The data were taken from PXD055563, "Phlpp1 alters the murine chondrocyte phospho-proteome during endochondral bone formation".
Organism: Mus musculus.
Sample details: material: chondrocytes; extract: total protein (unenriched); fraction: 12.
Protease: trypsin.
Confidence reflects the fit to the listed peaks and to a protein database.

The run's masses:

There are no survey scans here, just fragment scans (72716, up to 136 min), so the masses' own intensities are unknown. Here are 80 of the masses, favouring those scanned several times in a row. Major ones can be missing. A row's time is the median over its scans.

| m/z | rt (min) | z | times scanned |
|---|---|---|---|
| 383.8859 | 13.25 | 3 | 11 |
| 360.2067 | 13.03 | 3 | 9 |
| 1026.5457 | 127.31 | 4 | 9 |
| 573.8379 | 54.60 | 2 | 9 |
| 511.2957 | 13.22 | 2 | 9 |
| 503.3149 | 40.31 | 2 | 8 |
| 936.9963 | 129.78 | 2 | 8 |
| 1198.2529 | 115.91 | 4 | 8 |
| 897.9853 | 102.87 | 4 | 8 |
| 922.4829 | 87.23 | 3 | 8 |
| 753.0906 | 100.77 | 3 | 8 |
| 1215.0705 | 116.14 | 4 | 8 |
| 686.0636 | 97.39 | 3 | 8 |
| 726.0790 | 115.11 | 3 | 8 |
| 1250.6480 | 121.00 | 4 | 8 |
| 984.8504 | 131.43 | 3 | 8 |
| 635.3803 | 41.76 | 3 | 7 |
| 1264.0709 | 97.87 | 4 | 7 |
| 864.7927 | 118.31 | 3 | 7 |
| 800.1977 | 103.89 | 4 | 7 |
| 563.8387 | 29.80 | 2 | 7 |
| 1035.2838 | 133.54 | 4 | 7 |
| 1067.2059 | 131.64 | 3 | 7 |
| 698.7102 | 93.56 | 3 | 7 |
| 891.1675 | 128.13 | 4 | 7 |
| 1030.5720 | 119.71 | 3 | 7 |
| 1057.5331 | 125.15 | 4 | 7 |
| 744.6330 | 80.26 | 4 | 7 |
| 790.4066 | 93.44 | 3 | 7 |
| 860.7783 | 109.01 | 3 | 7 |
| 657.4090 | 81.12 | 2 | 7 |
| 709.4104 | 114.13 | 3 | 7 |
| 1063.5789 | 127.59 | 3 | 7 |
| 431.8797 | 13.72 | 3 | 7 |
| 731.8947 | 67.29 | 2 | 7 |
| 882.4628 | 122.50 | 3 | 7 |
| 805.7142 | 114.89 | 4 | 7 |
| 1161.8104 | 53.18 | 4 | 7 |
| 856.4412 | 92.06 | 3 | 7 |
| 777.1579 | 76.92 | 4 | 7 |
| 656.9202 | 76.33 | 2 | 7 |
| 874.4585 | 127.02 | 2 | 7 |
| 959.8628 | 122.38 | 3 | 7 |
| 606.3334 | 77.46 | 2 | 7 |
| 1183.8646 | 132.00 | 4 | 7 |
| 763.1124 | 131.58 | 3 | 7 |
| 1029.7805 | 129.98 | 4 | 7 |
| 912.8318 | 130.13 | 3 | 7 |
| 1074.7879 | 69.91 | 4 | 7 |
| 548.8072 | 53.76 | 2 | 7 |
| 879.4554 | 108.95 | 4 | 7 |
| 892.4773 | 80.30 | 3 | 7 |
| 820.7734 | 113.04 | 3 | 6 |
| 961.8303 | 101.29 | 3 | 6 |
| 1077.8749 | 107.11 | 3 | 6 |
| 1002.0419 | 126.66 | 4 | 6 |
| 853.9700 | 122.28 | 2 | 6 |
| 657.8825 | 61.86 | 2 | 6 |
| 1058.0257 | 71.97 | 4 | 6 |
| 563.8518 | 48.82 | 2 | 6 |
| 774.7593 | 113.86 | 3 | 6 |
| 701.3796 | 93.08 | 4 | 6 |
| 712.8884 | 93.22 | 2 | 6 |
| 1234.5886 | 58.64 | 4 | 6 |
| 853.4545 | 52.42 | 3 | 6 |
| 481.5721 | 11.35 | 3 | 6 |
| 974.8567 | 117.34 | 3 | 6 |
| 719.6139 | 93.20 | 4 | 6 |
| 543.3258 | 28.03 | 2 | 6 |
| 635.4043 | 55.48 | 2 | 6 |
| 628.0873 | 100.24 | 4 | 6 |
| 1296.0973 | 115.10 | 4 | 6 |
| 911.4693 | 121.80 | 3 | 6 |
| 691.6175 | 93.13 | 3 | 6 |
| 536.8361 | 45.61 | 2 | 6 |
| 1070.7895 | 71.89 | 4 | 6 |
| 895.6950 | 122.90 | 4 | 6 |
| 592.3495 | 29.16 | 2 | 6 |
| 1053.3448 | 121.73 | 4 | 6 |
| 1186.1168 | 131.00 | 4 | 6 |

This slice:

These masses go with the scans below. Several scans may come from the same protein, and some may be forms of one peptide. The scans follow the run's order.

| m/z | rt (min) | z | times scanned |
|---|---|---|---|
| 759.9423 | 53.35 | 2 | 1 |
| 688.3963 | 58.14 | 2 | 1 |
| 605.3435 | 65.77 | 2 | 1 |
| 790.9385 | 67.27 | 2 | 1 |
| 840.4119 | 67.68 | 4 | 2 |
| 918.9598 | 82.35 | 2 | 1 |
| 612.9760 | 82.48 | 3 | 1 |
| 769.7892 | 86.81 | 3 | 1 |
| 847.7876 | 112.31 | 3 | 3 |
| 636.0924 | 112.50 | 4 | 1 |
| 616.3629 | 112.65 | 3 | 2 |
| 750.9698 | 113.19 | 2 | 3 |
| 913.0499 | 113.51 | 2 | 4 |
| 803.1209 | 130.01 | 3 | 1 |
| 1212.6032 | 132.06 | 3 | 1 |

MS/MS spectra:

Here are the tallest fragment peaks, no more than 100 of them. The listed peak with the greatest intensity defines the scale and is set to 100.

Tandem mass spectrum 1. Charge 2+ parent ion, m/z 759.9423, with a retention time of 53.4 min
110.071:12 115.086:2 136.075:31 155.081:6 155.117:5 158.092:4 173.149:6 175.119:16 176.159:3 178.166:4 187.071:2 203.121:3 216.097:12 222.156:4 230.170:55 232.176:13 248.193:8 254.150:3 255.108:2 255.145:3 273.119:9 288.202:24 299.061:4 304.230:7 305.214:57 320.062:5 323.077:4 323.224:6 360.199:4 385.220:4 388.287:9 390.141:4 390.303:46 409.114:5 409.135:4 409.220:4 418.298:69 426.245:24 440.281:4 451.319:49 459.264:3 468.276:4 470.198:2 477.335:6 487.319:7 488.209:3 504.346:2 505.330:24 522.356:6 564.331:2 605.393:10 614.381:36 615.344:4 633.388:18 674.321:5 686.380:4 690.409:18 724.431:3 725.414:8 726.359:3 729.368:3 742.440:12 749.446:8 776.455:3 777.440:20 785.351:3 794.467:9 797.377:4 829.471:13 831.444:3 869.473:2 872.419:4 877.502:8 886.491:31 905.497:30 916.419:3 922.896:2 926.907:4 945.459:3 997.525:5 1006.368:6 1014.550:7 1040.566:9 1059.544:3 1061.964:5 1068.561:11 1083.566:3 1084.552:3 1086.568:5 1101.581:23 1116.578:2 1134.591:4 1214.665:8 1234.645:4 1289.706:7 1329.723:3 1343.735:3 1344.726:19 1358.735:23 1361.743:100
Proposed peptides:
1. [TMTpro]-LSQGSQYK[TMTpro]: almost certain
Protein: Acyl-coenzyme A thioesterase 9, mitochondrial (Acot9, Q9R0X4) (or a close relative)
Ion assignments: b1 = 418.298 | whole tag = 305.214 | y1 = 451.319 | a1 = 390.303 | y2 = 614.381 | y5 = 886.491 | imm Y = 136.075 | b6 = 905.497 | b2 = 505.330 | y7 = 1101.581 | b5 = 777.440 | b4 = 690.409 | b3 = 633.388 | y4 = 829.471 | int. SQ = 216.097 | y3 = 742.440 | b7 = 1068.561 | a3 = 605.393 | a7 = 1040.566 | int. SQG = 273.119 | a5 = 749.446 | y3-NH3 = 725.414 | a6 = 877.502 | y6 = 1014.550 | b2-H2O = 487.319 | a2 = 477.335 | y6-NH3 = 997.525 | y7-NH3 = 1084.552 | y7-H2O = 1083.566 | y3-H2O = 724.431 | int. SQG-H2O = 255.108 | y5-NH3 = 869.473

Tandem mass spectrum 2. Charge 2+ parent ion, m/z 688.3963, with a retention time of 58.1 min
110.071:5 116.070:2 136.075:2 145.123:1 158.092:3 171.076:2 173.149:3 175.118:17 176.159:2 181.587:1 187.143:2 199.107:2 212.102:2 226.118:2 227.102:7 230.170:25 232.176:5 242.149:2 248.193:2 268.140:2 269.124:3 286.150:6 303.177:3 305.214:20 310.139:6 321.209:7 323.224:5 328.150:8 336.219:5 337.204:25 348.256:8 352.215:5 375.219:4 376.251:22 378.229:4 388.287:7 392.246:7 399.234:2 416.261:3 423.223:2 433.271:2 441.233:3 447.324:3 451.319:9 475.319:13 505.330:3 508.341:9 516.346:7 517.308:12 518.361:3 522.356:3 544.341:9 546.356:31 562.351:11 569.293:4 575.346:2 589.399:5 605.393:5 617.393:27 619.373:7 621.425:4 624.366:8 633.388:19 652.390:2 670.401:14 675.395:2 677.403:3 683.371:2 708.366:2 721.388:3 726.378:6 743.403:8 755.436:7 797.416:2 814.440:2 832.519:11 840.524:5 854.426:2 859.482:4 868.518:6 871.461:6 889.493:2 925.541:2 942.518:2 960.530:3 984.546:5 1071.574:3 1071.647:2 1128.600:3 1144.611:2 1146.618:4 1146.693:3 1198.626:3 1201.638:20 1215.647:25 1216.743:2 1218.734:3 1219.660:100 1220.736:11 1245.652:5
Proposed peptides:
1. [TMTpro]-SLGAPETLQR: almost certain
Protein: Threonine--tRNA ligase, mitochondrial (Tars2, Q3UQ84)
Ion assignments: whole tag = 305.214 | b4 = 633.388 | y1 = 175.118 | y4 = 517.308 | b3 = 562.351 | b3-H2O = 544.341 | y6 = 743.403 | b1 = 392.246 | y8 = 871.461 | y6-NH3 = 726.378 | y2-NH3 = 286.150 | y9 = 984.546 | a4 = 605.393 | b6 = 859.482 | b2 = 505.330 | y1-NH3 = 158.092 | y3 = 416.261 | y2 = 303.177 | b7 = 960.530 | y3-NH3 = 399.234 | y7 = 814.440 | b7-H2O = 942.518 | y7-NH3 = 797.416

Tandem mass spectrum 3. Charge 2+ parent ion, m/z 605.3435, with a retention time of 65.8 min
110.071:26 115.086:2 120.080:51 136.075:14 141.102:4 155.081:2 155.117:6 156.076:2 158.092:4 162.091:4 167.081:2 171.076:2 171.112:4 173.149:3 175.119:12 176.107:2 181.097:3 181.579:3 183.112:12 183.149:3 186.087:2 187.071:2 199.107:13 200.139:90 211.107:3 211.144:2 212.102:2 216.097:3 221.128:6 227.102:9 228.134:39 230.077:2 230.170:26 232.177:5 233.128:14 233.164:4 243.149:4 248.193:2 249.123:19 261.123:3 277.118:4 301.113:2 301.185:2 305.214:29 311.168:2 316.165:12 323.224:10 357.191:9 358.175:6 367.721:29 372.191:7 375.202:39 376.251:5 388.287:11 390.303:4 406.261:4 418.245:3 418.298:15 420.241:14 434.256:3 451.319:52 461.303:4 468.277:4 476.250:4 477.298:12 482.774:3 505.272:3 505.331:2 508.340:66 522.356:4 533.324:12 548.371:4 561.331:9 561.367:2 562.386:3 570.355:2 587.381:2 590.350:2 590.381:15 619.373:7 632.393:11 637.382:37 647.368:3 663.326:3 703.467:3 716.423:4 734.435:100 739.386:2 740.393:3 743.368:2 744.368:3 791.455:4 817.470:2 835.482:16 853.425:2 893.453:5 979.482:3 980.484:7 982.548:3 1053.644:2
Proposed peptides:
1. NLFTPEGK[TMTpro]: almost certain
Protein: Mitochondrial carnitine/acylcarnitine carrier protein (Slc25a20, Q9Z2Z6)
Ion assignments: y4 = 734.435 | a2 = 200.139 | y2 = 508.340 | y1 = 451.319 | imm F = 120.080 | b3 = 375.202 | b2 = 228.134 | y3 = 637.382 | y4++ = 367.721 | whole tag = 305.214 | int. FT = 249.123 | y5 = 835.482 | int. TP = 199.107 | b3-H2O = 357.191 | int. PE = 227.102 | y3-H2O = 619.373 | b3-NH3 = 358.175 | int. FT-CO = 221.128 | int. TP-CO = 171.112 | b4 = 476.250 | y4-H2O = 716.423 | y6 = 982.548 | int. TP-H2O = 181.097 | y5++ = 418.245 | b2-NH3 = 211.107 | y6-H2O++ = 482.774 | int. EG = 187.071 | y5-H2O = 817.470

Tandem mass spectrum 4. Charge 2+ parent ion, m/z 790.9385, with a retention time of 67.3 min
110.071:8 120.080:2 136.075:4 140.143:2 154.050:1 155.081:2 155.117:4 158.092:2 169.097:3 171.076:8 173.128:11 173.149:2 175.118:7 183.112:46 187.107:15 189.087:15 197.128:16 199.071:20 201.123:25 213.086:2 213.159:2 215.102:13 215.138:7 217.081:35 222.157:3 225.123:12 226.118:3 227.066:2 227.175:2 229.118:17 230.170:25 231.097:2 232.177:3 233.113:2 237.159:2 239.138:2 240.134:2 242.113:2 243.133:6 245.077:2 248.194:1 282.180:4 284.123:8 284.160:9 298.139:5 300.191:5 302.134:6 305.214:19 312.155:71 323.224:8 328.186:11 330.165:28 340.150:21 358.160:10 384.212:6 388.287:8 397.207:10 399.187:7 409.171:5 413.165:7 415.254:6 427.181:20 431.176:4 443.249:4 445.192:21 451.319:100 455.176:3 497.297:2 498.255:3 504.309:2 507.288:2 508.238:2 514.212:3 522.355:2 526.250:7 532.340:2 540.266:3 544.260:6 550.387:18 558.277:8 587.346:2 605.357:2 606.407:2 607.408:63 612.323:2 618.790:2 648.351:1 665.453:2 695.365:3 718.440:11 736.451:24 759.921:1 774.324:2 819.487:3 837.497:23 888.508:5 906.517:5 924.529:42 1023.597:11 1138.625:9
Proposed peptides:
1. LSEIDVSTEGVK[TMTpro]: almost certain
Protein: EF-hand domain-containing protein D2 (Efhd2, Q9D8Y0)
Ion assignments: y1 = 451.319 | b3-H2O = 312.155 | y3 = 607.408 | b2-H2O = 183.112 | y6 = 924.529 | int. SE = 217.081 | b3 = 330.165 | b2 = 201.123 | y4 = 736.451 | y5 = 837.497 | int. SEID = 445.192 | int. EID-H2O = 340.150 | int. SE-H2O = 199.071 | whole tag = 305.214 | y2 = 550.387 | int. ID = 229.118 | int. VS = 187.107 | int. ST = 189.087 | int. DV = 215.102 | int. EI-H2O = 225.123 | a2 = 173.128 | int. IDV = 328.186 | y4-H2O = 718.440 | y7 = 1023.597 | int. EID = 358.160 | y8 = 1138.625 | int. ST-H2O = 171.076 | b5 = 558.277 | int. DVS-H2O = 284.123 | int. EI-CO = 215.138 | int. DVS = 302.134 | a4 = 415.254 | int. EI = 243.133 | y6-H2O = 906.517 | b4 = 443.249 | int. VS-H2O = 169.097 | b5-H2O = 540.266 | y5-H2O = 819.487 | int. TE = 231.097 | int. TE-H2O = 213.086

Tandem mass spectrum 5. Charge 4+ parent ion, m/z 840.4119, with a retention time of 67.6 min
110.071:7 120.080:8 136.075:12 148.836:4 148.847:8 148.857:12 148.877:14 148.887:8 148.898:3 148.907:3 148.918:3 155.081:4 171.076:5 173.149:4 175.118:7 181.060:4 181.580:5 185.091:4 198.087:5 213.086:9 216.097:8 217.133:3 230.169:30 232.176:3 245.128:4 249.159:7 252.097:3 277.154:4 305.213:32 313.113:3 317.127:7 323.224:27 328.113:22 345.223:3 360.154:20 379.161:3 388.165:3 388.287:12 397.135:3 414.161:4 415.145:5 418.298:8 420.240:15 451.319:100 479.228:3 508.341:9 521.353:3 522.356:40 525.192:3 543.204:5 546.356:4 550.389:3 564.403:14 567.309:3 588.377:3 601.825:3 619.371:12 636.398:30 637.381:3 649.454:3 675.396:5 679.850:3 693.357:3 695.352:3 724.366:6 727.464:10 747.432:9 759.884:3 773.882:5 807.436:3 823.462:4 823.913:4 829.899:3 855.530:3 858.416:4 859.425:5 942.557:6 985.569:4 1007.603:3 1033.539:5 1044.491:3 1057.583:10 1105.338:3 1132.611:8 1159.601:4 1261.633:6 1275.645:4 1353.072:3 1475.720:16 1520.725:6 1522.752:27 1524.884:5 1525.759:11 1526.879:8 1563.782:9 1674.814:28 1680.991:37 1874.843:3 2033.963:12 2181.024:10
Proposed peptides:
1. [TMTpro]-MGQAGSTISNSHAQPFDFPDDSQNAK[TMTpro]: highly likely
Protein: Gap junction alpha-1 protein (Gja1, P23242)
Ion assignments: y1 = 451.319 | y2 = 522.356 | whole tag = 305.213 | y3 = 636.398 | b14 = 1674.814 | int. PDD = 328.113 | int. PFD = 360.154 | b12 = 1475.720 | b17 = 2033.963 | y3-NH3 = 619.371 | b18 = 2181.024 | y4-NH3 = 747.432 | imm F = 120.080 | int. AGS = 216.097 | imm H = 110.071 | int. PDDS = 415.145 | b13++ = 773.882 | int. PDDSQ = 543.204 | int. AGS-H2O = 198.087

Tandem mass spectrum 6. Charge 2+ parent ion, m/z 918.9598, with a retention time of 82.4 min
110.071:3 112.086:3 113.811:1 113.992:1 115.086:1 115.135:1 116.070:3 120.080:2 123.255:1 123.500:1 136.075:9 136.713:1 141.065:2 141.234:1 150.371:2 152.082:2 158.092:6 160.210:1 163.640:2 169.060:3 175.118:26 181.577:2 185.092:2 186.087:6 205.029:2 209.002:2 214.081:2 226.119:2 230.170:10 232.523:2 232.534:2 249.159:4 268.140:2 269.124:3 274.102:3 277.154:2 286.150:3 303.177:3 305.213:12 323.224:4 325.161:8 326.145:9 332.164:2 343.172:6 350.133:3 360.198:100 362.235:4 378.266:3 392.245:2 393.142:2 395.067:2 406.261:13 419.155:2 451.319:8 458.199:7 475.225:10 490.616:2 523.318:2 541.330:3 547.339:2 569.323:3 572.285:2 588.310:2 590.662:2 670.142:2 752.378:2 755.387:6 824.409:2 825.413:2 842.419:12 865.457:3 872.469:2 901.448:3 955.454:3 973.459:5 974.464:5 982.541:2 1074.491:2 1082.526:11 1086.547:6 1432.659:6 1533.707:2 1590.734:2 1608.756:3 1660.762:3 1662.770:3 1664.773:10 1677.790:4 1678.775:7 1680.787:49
Proposed peptides:
1. [TMTpro]-TYGESMLYLDGQR: almost certain
Protein: Acyl-coenzyme A thioesterase 9, mitochondrial (Acot9, Q9R0X4) (or a close relative)
Ion assignments: y3 = 360.198 | y1 = 175.118 | b1 = 406.261 | b5 = 842.419 | whole tag = 305.213 | y9 = 1082.526 | y4 = 475.225 | imm Y = 136.075 | y4-NH3 = 458.199 | b7 = 1086.547 | y3-NH3 = 343.172 | int. GQ = 186.087 | b4 = 755.387 | y1-NH3 = 158.092 | b6 M+1 = 974.464 | b6 = 973.459 | int. LY-CO = 249.159 | int. YGE = 350.133 | y2-NH3 = 286.150 | b2 = 569.323 | imm R-NH3 = 112.086 | y2 = 303.177 | int. GES = 274.102 | a2 = 541.330 | b6-H2O = 955.454 | a1 = 378.266 | int. LY = 277.154 | y5 = 588.310 | b5-H2O = 824.409 | int. SML = 332.164

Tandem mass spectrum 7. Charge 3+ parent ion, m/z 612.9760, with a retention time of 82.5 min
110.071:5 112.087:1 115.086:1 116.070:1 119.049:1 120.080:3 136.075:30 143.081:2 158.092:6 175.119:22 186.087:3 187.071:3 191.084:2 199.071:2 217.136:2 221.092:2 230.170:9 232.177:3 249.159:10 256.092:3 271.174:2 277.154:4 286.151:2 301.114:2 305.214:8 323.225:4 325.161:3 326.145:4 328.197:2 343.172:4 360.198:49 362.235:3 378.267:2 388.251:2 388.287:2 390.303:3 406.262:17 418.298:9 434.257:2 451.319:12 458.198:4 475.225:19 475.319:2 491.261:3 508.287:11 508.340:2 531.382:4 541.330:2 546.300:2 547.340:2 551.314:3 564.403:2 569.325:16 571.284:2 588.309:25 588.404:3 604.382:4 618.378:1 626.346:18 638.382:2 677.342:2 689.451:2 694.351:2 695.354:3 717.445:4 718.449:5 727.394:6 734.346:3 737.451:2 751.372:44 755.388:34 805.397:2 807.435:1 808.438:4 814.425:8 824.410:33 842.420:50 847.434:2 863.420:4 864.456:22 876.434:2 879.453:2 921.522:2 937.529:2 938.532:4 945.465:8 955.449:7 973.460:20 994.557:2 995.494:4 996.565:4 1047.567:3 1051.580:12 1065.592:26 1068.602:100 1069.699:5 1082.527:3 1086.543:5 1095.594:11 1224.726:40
The same neutral mass as scan 6, in a different charge state and at about the same time. Shared peaks include scan 6's b5, b6, b7, y1, y3, y4, y5 and y9.
Proposed peptides:
1. [TMTpro]-TYGESMLYLDGQR: almost certain
Protein: Acyl-coenzyme A thioesterase 9, mitochondrial (Acot9, Q9R0X4) (or a close relative)
Ion assignments: b5 = 842.420 | y3 = 360.198 | y6 = 751.372 | b4 = 755.388 | b5-H2O = 824.410 | imm Y = 136.075 | y5 = 588.309 | y1 = 175.119 | y7 = 864.456 | b6 = 973.460 | y4 = 475.225 | b3 = 626.346 | b1 = 406.262 | b2 = 569.325 | int. LY-CO = 249.159 | whole tag = 305.214 | a6 = 945.465 | a5 = 814.425 | b6-H2O = 955.449 | y1-NH3 = 158.092 | a4 = 727.394 | b7 = 1086.543 | y4-NH3 = 458.198 | y8 = 995.494 | y3-NH3 = 343.172 | int. LY = 277.154 | int. GE = 187.071 | y6-NH3 = 734.346 | b2-H2O = 551.314 | int. GQ = 186.087 | y9 = 1082.527 | y5-NH3 = 571.284 | a2 = 541.330 | y2-NH3 = 286.151 | int. DGQ = 301.114 | a1 = 378.267 | y7-NH3 = 847.434 | int. YG = 221.092 | imm R-NH3 = 112.087
Likely interfering peptide: [TMTpro]-LIGEYGLR, 2+, precursor 612.87. Ions: y4 = 508.287 | b2 = 531.382 | b3 = 588.404 | y6 = 694.351 | b4 = 717.445 | y7 = 807.435 | b6 = 937.529

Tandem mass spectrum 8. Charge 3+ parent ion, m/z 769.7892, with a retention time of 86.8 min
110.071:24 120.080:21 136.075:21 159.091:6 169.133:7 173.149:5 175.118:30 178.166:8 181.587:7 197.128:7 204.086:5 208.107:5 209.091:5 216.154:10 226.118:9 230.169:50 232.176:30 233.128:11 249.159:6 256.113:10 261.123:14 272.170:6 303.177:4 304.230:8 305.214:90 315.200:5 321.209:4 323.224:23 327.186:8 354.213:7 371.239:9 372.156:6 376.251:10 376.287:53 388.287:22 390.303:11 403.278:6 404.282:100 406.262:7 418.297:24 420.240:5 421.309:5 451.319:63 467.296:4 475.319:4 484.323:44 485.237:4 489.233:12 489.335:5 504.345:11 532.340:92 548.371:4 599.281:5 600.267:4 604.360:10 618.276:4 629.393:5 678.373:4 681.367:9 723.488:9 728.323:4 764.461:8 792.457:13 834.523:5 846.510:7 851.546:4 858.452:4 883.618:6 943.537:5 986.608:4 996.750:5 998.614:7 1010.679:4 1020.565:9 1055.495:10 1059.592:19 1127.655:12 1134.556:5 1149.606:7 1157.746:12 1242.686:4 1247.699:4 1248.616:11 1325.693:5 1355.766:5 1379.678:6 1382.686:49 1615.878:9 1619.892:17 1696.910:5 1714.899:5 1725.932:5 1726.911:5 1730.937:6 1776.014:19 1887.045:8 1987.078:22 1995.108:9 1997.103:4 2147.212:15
Proposed peptides:
1. [TMTpro]-VQPYLDEFQK[TMTpro]K[TMTpro]: almost certain
Protein: Apolipoprotein A-I (APOA1, P15497, Bos taurus), a common contaminant
Ion assignments: b1 = 404.282 | b2 = 532.340 | whole tag = 305.214 | y1 = 451.319 | a1 = 376.287 | imm Y = 136.075 | imm F = 120.080 | y9 = 1776.014 | b4 = 792.457 | int. PYLD = 489.233 | a2 = 504.345 | b6 = 1020.565 | y10-NH3 = 1887.045 | a4 = 764.461 | b7 = 1149.606 | y2 = 883.618 | b3 = 629.393 | y10-H2O++ = 943.537 | int. PYLDE = 618.276
Likely interfering peptide: [TMTpro]-TFEVC[Carbamidomethyl]DLPVR, 2+, precursor 770.41. Ions: y1 = 175.118 | y3 = 371.239 | y4 = 484.323 | y7 = 858.452 | y9 = 1134.556

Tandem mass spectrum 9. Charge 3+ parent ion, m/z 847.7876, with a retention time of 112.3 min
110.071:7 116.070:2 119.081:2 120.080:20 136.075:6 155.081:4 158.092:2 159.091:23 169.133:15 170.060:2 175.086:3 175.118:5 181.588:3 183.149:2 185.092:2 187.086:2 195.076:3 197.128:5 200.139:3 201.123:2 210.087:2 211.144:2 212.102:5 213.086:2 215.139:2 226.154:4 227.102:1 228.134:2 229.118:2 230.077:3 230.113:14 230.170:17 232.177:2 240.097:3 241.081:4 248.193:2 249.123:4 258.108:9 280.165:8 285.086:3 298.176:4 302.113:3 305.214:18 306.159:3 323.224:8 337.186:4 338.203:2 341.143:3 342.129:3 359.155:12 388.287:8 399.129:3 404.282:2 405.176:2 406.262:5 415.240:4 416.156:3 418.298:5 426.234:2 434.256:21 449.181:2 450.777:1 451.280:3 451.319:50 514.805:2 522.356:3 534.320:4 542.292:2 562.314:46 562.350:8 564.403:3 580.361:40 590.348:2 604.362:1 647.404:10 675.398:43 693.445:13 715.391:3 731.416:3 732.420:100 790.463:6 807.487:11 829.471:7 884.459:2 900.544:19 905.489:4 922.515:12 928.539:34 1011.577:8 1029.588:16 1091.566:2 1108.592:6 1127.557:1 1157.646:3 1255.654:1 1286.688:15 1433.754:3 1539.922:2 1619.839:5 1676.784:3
Proposed peptides:
1. [TMTpro]-EQLGPVTQEFWDNLEK[TMTpro]: almost certain
Protein: Apolipoprotein A-I (APOA1, P15497, Bos taurus), a common contaminant
Ion assignments: b4 = 732.420 | y1 = 451.319 | b2 = 562.314 | b3 = 675.398 | y2 = 580.361 | b6 = 928.539 | imm W = 159.091 | b1 = 434.256 | imm F = 120.080 | a6 = 900.544 | whole tag = 305.214 | b7 = 1029.588 | b9 = 1286.688 | int. PV-CO = 169.133 | int. TQ = 230.113 | y3 = 693.445 | y5 = 922.515 | int. TQE = 359.155 | y4 = 807.487 | a3 = 647.404 | int. QE = 258.108 | y2-H2O = 562.350 | int. PVT-H2O = 280.165 | b7-H2O = 1011.577 | b5 = 829.471 | y6 = 1108.592 | y4-NH3 = 790.463 | int. TQ-H2O = 212.102 | b11 = 1619.839 | a1 = 406.262 | int. PV = 197.128 | int. PVT = 298.176 | y5-NH3 = 905.489 | int. GP = 155.081 | a2 = 534.320 | int. QE-H2O = 240.097 | int. WD = 302.113 | b8 = 1157.646 | int. DN = 230.077 | b10 = 1433.754 | int. TQE-H2O = 341.143 | b4-NH3 = 715.391 | int. NL-CO = 200.139 | int. WDN = 416.156 | y6-NH3 = 1091.566 | int. QEF = 405.176 | int. PVTQ = 426.234 | int. VT = 201.123 | int. FWD = 449.181 | int. NL = 228.134 | y7 = 1255.654

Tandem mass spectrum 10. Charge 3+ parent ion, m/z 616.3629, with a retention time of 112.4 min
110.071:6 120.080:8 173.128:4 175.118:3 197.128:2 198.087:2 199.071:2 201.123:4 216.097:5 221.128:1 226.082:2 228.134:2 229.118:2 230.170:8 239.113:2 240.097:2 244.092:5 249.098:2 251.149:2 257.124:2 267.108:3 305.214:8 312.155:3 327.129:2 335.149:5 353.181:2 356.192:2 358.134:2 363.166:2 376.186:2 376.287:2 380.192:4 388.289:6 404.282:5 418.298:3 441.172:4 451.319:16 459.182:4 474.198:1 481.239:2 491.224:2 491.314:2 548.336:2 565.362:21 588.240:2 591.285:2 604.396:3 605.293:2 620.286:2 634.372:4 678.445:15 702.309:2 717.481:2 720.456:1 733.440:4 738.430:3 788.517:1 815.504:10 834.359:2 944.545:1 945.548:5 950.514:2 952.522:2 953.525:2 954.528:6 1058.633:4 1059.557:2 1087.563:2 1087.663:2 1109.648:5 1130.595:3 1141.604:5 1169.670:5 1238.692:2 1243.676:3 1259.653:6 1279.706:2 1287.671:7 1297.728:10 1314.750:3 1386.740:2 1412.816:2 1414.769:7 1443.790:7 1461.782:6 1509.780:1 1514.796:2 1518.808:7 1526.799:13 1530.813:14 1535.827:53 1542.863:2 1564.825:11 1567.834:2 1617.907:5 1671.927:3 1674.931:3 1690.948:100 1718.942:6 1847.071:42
Proposed peptides:
1. [TMTpro]-VSILAAIDEASK[TMTpro] with a sodium ion in place of a proton (+21.982 Da); the site is not settled: about even
Protein: Apolipoprotein A-I (APOA1, P15497, Bos taurus), a common contaminant, if the peptide is right
Ion assignments: p = 1847.071 | y1 = 451.319 | whole tag = 305.214 | y11 = 1443.790 | b8 = 1109.648 | b1 = 404.282 | y8 = 1130.595 | y4 = 738.430 | y9 = 1243.676 | b3 = 604.396 | b2 = 491.314 | a1 = 376.287 | y7 = 1059.557 | b4 = 717.481 | b9 = 1238.692 | b5 = 788.517

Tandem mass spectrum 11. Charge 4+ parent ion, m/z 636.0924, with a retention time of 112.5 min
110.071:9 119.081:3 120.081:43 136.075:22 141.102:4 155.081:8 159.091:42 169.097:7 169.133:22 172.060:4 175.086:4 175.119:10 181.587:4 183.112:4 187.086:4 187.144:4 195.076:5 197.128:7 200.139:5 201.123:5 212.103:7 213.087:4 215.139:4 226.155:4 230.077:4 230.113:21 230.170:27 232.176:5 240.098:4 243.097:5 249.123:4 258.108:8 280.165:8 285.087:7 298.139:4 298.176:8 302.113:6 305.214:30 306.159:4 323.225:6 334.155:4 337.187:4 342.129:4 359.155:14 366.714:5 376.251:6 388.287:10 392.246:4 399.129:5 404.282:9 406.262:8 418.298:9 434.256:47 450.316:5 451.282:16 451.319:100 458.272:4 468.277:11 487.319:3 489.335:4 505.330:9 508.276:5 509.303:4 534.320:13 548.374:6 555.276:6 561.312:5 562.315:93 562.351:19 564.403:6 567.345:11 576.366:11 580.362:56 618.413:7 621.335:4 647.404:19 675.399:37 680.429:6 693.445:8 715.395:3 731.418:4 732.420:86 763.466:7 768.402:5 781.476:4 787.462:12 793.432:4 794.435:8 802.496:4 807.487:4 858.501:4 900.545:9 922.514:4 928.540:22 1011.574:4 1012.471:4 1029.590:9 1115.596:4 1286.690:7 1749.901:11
The same neutral mass as scan 9, in a different charge state and at about the same time. Recurring here: that scan's b6, b7, b9, y1, y2, y3, y4 and y5.
Proposed peptides:
1. [TMTpro]-EQLGPVTQEFWDNLEK[TMTpro]: almost certain
Protein: Apolipoprotein A-I (APOA1, P15497, Bos taurus), a common contaminant
Ion assignments: y1 = 451.319 | b2 = 562.315 | b4 = 732.420 | y2 = 580.362 | b1 = 434.256 | imm F = 120.081 | imm W = 159.091 | b3 = 675.399 | whole tag = 305.214 | int. PV-CO = 169.133 | b6 = 928.540 | int. TQ = 230.113 | a3 = 647.404 | y2-H2O = 562.351 | int. TQE = 359.155 | a2 = 534.320 | a6 = 900.545 | b7 = 1029.590 | int. GP = 155.081 | int. QE = 258.108 | int. PVT = 298.176 | y3 = 693.445 | int. PVT-H2O = 280.165 | a1 = 406.262 | int. PV = 197.128 | int. TQ-H2O = 212.103 | b9 = 1286.690 | int. PVTQE = 555.276 | int. WD = 302.113 | int. VT = 201.123 | y4 = 807.487 | int. FW-CO = 306.159 | int. DN = 230.077 | int. FW = 334.155 | int. VT-H2O = 183.112 | b7-H2O = 1011.574 | int. QE-H2O = 240.098 | y5 = 922.514 | b4-NH3 = 715.395

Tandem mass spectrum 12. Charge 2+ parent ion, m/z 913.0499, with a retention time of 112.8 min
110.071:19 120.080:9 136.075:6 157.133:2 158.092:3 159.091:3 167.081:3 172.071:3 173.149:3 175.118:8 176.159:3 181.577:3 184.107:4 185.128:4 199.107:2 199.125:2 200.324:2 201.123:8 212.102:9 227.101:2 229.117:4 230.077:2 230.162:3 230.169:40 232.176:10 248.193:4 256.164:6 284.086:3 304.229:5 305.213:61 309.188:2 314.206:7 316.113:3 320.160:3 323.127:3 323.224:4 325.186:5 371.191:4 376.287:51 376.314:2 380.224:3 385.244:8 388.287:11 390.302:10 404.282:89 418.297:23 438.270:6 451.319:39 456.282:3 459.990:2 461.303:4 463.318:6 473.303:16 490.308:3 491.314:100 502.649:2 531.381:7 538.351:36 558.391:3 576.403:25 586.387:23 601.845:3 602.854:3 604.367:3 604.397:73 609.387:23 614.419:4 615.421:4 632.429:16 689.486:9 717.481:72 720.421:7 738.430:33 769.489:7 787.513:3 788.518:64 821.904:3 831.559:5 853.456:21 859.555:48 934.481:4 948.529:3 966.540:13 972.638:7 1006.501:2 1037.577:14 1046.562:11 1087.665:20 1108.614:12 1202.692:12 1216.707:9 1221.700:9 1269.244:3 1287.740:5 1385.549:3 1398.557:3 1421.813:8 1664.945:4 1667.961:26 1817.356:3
Proposed peptides:
1. [TMTpro]-VSILAAIDEASK[TMTpro]: almost certain
Protein: Apolipoprotein A-I (APOA1, P15497, Bos taurus), a common contaminant
Ion assignments: b2 = 491.314 | b1 = 404.282 | b3 = 604.397 | b4 = 717.481 | b5 = 788.518 | whole tag = 305.213 | a1 = 376.287 | b6 = 859.555 | y1 = 451.319 | y2 = 538.351 | y4 = 738.430 | a3 = 576.403 | b3-H2O = 586.387 | y3 = 609.387 | y5 = 853.456 | b8 = 1087.665 | b2-H2O = 473.303 | y7 = 1037.577 | y6 = 966.540 | y8 = 1108.614 | y9 = 1221.700 | b9 = 1216.707 | a4 = 689.486 | int. SILA = 385.244 | int. SI = 201.123 | y11 = 1421.813 | int. SIL = 314.206 | y4-H2O = 720.421 | b7 = 972.638 | int. LAA = 256.164 | a2 = 463.318 | b10 = 1287.740 | a6 = 831.559 | int. ID = 229.117 | int. LA = 185.128 | int. AAID = 371.191 | int. DEA = 316.113 | y6-H2O = 948.529 | int. LA-CO = 157.133

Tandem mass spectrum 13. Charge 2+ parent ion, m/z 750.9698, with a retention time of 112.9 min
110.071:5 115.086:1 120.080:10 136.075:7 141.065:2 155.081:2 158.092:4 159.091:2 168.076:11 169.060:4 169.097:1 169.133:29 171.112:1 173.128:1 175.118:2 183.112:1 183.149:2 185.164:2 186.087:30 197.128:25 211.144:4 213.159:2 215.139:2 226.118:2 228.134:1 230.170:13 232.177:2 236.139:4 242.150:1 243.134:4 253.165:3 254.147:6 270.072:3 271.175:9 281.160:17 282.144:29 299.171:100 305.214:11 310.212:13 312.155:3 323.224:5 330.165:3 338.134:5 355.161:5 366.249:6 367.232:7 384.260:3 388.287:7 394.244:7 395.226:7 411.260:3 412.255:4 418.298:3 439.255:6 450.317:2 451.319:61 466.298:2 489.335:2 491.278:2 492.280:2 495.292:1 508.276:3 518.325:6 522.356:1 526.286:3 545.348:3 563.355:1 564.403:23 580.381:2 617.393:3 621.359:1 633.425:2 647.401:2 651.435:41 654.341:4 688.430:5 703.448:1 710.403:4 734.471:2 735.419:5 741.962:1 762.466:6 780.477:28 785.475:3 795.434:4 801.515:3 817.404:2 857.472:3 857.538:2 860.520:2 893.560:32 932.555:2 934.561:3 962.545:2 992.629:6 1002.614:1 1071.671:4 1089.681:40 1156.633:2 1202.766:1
Proposed peptides:
1. QGLLPVLESLK[TMTpro]: almost certain
Protein: Apolipoprotein A-I (APOA1, P15497, Bos taurus), a common contaminant
Ion assignments: b3 = 299.171 | y1 = 451.319 | y3 = 651.435 | y7 = 1089.681 | y5 = 893.560 | b2 = 186.087 | int. PV-CO = 169.133 | b3-NH3 = 282.144 | y4 = 780.477 | int. PV = 197.128 | y2 = 564.403 | b3-H2O = 281.160 | int. LPV = 310.212 | b2-H2O = 168.076 | whole tag = 305.214 | a3 = 271.175 | b4-H2O = 394.244 | b4-NH3 = 395.226 | int. PVLE = 439.255 | y4-H2O = 762.466 | y6 = 992.629 | y7-H2O = 1071.671 | b4 = 412.255 | int. LP = 211.144 | a2 = 158.092 | int. LE = 243.134 | b2-NH3 = 169.060 | y7++ = 545.348 | int. LES = 330.165 | int. PVLES = 526.286 | a4 = 384.260 | int. LES-H2O = 312.155 | int. LP-CO = 183.149 | y3-H2O = 633.425 | int. LE-CO = 215.139 | b5-NH3 = 492.280 | int. VL-CO = 185.164 | int. VL = 213.159 | y8 = 1202.766 | b7-H2O = 703.448 | p-H2O++ = 741.962 | int. GL = 171.112

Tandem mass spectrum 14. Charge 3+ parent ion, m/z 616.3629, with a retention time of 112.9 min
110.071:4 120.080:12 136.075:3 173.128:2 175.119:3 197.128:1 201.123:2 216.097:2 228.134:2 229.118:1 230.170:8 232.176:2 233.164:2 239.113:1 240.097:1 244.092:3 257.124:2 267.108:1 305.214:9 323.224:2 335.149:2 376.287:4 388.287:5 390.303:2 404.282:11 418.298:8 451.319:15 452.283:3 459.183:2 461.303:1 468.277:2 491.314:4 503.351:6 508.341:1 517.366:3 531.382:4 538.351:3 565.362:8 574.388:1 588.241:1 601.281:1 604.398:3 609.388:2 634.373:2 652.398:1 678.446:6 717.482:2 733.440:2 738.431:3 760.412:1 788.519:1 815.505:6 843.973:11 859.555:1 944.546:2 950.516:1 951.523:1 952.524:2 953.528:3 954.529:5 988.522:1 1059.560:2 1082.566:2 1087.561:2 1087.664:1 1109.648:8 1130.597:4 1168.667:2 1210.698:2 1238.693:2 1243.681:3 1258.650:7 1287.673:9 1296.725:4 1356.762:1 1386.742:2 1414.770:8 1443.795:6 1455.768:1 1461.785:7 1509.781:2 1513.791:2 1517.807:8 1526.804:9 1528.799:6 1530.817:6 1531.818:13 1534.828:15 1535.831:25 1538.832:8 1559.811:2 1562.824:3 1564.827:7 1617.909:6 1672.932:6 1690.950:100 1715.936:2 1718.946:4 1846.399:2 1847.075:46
Proposed peptides:
1. [TMTpro]-VSILAAIDEASK[TMTpro], carrying a sodium ion in place of a proton (+21.982 Da) at an undetermined site: about even
Protein: Apolipoprotein A-I (APOA1, P15497, Bos taurus), a common contaminant, if the peptide is right
Ion assignments: p = 1847.075 | y1 = 451.319 | b1 = 404.282 | whole tag = 305.214 | y11 = 1443.795 | b2 = 491.314 | a1 = 376.287 | y8 = 1130.597 | b3 = 604.398 | y2 = 538.351 | y9 = 1243.681 | b9 = 1238.693 | b4 = 717.482 | a9 = 1210.698 | y7 = 1059.560 | y3 = 609.388 | b8 = 1087.664 | y6 = 988.522 | b5 = 788.519 | y4 = 760.412 | b6 = 859.555 | y10 = 1356.762

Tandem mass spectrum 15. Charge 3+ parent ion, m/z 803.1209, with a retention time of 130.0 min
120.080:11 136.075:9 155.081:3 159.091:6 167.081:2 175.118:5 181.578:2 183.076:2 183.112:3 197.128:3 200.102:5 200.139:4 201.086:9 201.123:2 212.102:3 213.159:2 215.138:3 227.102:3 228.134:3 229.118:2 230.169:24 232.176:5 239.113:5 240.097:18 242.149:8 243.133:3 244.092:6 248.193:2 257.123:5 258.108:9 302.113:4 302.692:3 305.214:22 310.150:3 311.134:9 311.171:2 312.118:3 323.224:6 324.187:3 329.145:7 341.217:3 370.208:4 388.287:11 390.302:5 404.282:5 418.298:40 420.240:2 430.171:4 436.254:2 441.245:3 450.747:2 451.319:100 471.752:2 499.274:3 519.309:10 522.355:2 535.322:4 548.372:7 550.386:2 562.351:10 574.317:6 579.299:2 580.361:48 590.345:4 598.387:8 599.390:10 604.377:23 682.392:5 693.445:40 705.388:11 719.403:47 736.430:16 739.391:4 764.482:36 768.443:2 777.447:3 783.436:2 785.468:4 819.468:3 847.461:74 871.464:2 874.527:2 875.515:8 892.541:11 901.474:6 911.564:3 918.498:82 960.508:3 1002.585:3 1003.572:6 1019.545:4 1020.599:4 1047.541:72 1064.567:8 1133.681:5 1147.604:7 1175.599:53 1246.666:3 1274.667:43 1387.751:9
Proposed peptides:
1. [TMTpro]-LWDQAEQVLQQALEK[TMTpro]: almost certain
Protein: Threonine--tRNA ligase, mitochondrial (Tars2, Q3UQ84)
Ion assignments: y1 = 451.319 | b5 = 918.498 | b4 = 847.461 | b6 = 1047.541 | b7 = 1175.599 | y2 = 580.361 | b3 = 719.403 | b8 = 1274.667 | y3 = 693.445 | b1 = 418.298 | y4 = 764.482 | b2 = 604.377 | whole tag = 305.214 | int. EQ-H2O = 240.097 | y10-H2O++ = 736.430 | y5 = 892.541 | y2-H2O = 562.351 | b9 = 1387.751 | int. AE = 201.086 | int. QAE-H2O = 311.134 | int. EQ = 258.108 | int. LQ = 242.149 | y5-NH3 = 875.515 | a7 = 1147.604 | int. QAE = 329.145 | imm W = 159.091 | y6-NH3 = 1003.572 | int. DQ = 244.092 | b5-NH3 = 901.474 | int. QQ = 257.123 | y7 = 1133.681 | a1 = 390.302 | int. QA = 200.102 | int. QV-CO = 200.139 | int. LQQ = 370.208 | int. WDQ = 430.171 | int. WD = 302.113 | a6 = 1019.545 | y6 = 1020.599 | a4 = 819.468 | int. LE-CO = 215.138 | int. LQQA = 441.245 | int. LE = 243.133 | y6-H2O = 1002.585 | int. QVL = 341.217 | a8 = 1246.666 | int. QV = 228.134 | y5-H2O = 874.527 | int. AE-H2O = 183.076 | int. VL = 213.159

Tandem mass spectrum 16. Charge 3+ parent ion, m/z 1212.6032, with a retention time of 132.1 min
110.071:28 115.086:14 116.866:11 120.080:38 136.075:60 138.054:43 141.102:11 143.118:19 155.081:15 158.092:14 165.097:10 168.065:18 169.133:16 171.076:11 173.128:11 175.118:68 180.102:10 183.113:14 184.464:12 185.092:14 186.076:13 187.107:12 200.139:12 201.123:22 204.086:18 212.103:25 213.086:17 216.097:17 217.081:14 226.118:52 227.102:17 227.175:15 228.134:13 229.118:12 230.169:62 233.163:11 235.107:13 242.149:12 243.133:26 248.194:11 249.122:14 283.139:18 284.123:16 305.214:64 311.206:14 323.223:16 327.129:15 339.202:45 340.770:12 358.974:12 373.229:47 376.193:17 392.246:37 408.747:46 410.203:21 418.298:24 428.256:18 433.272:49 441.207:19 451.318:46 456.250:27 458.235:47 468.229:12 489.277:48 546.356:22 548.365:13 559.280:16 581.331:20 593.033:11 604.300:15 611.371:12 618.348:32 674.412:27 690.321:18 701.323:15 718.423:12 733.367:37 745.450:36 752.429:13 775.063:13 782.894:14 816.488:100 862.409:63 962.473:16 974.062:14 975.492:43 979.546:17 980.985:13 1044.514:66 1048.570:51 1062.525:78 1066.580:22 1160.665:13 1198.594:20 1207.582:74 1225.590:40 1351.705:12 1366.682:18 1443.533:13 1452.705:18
Proposed peptides:
1. [TMTpro]-SPEDELSYPQLFTAGMLSGVFTTGIMTPGER: highly likely
Protein: Mitochondrial carnitine/acylcarnitine carrier protein (Slc25a20, Q9Z2Z6)
Ion assignments: b7 = 1062.525 | b8-H2O = 1207.582 | y1 = 175.118 | b7-H2O = 1044.514 | whole tag = 305.214 | b5 = 862.409 | imm Y = 136.075 | y4 = 458.235 | int. PQL = 339.202 | b6 = 975.492 | b8 = 1225.590 | imm F = 120.080 | b1 = 392.246 | b4 = 733.367 | y4-NH3 = 441.207 | y14 = 1452.705 | y6 = 690.321 | int. PGE = 284.123 | y5 = 559.280 | y1-NH3 = 158.092

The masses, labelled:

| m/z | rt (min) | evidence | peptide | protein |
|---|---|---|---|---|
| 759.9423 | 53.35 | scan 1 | [TMTpro]-LSQGSQYK[TMTpro] | Acot9 (or a close relative) |
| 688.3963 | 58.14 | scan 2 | [TMTpro]-SLGAPETLQR | Tars2 |
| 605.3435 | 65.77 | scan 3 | NLFTPEGK[TMTpro] | Slc25a20 |
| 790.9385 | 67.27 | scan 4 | LSEIDVSTEGVK[TMTpro] | Efhd2 |
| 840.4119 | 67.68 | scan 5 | [TMTpro]-MGQAGSTISNSHAQPFDFPDDSQNAK[TMTpro] | Gja1 |
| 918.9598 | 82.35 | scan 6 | [TMTpro]-TYGESMLYLDGQR | Acot9 (or a close relative) |
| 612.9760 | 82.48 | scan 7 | [TMTpro]-TYGESMLYLDGQR | Acot9 (or a close relative) |
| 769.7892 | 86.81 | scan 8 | [TMTpro]-VQPYLDEFQK[TMTpro]K[TMTpro] | APOA1 of Bos taurus, a contaminant |
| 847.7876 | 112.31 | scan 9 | [TMTpro]-EQLGPVTQEFWDNLEK[TMTpro] | APOA1 of Bos taurus, a contaminant |
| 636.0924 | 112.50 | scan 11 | [TMTpro]-EQLGPVTQEFWDNLEK[TMTpro] | APOA1 of Bos taurus, a contaminant |
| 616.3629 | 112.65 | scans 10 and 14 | [TMTpro]-VSILAAIDEASK[TMTpro] with a sodium ion in place of a proton (+21.982 Da) (unlocalised) (only a guess) | APOA1 of Bos taurus, a contaminant, if the peptide is right |
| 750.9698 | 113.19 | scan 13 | QGLLPVLESLK[TMTpro] | APOA1 of Bos taurus, a contaminant |
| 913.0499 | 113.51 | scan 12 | [TMTpro]-VSILAAIDEASK[TMTpro] | APOA1 of Bos taurus, a contaminant |
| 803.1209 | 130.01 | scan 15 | [TMTpro]-LWDQAEQVLQQALEK[TMTpro] | Tars2 |
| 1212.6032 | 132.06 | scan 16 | [TMTpro]-SPEDELSYPQLFTAGMLSGVFTTGIMTPGER | Slc25a20 |

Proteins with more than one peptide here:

- Scans 1, 6 and 7: 2 peptides of Acyl-coenzyme A thioesterase 9, mitochondrial (Acot9, Q9R0X4). These scans cover residues 22-29 and 408-420 of its 439 residues. Each could also come from a close relative.
- Scans 2 and 15: 2 peptides of Threonine--tRNA ligase, mitochondrial (Tars2, Q3UQ84). These scans cover residues 271-280 and 512-526 of its 723 residues.
- Scans 3 and 16: 2 peptides of Mitochondrial carnitine/acylcarnitine carrier protein (Slc25a20, Q9Z2Z6). These scans cover residues 103-133 and 195-202 of its 301 residues.
- Scans 8, 9, 11, 12 and 13: 4 peptides of Apolipoprotein A-I (APOA1, P15497, Bos taurus), a common contaminant. These scans cover residues 85-100, 120-130 and 238-260 of its 265 residues. Scans 10 and 14 may belong here too.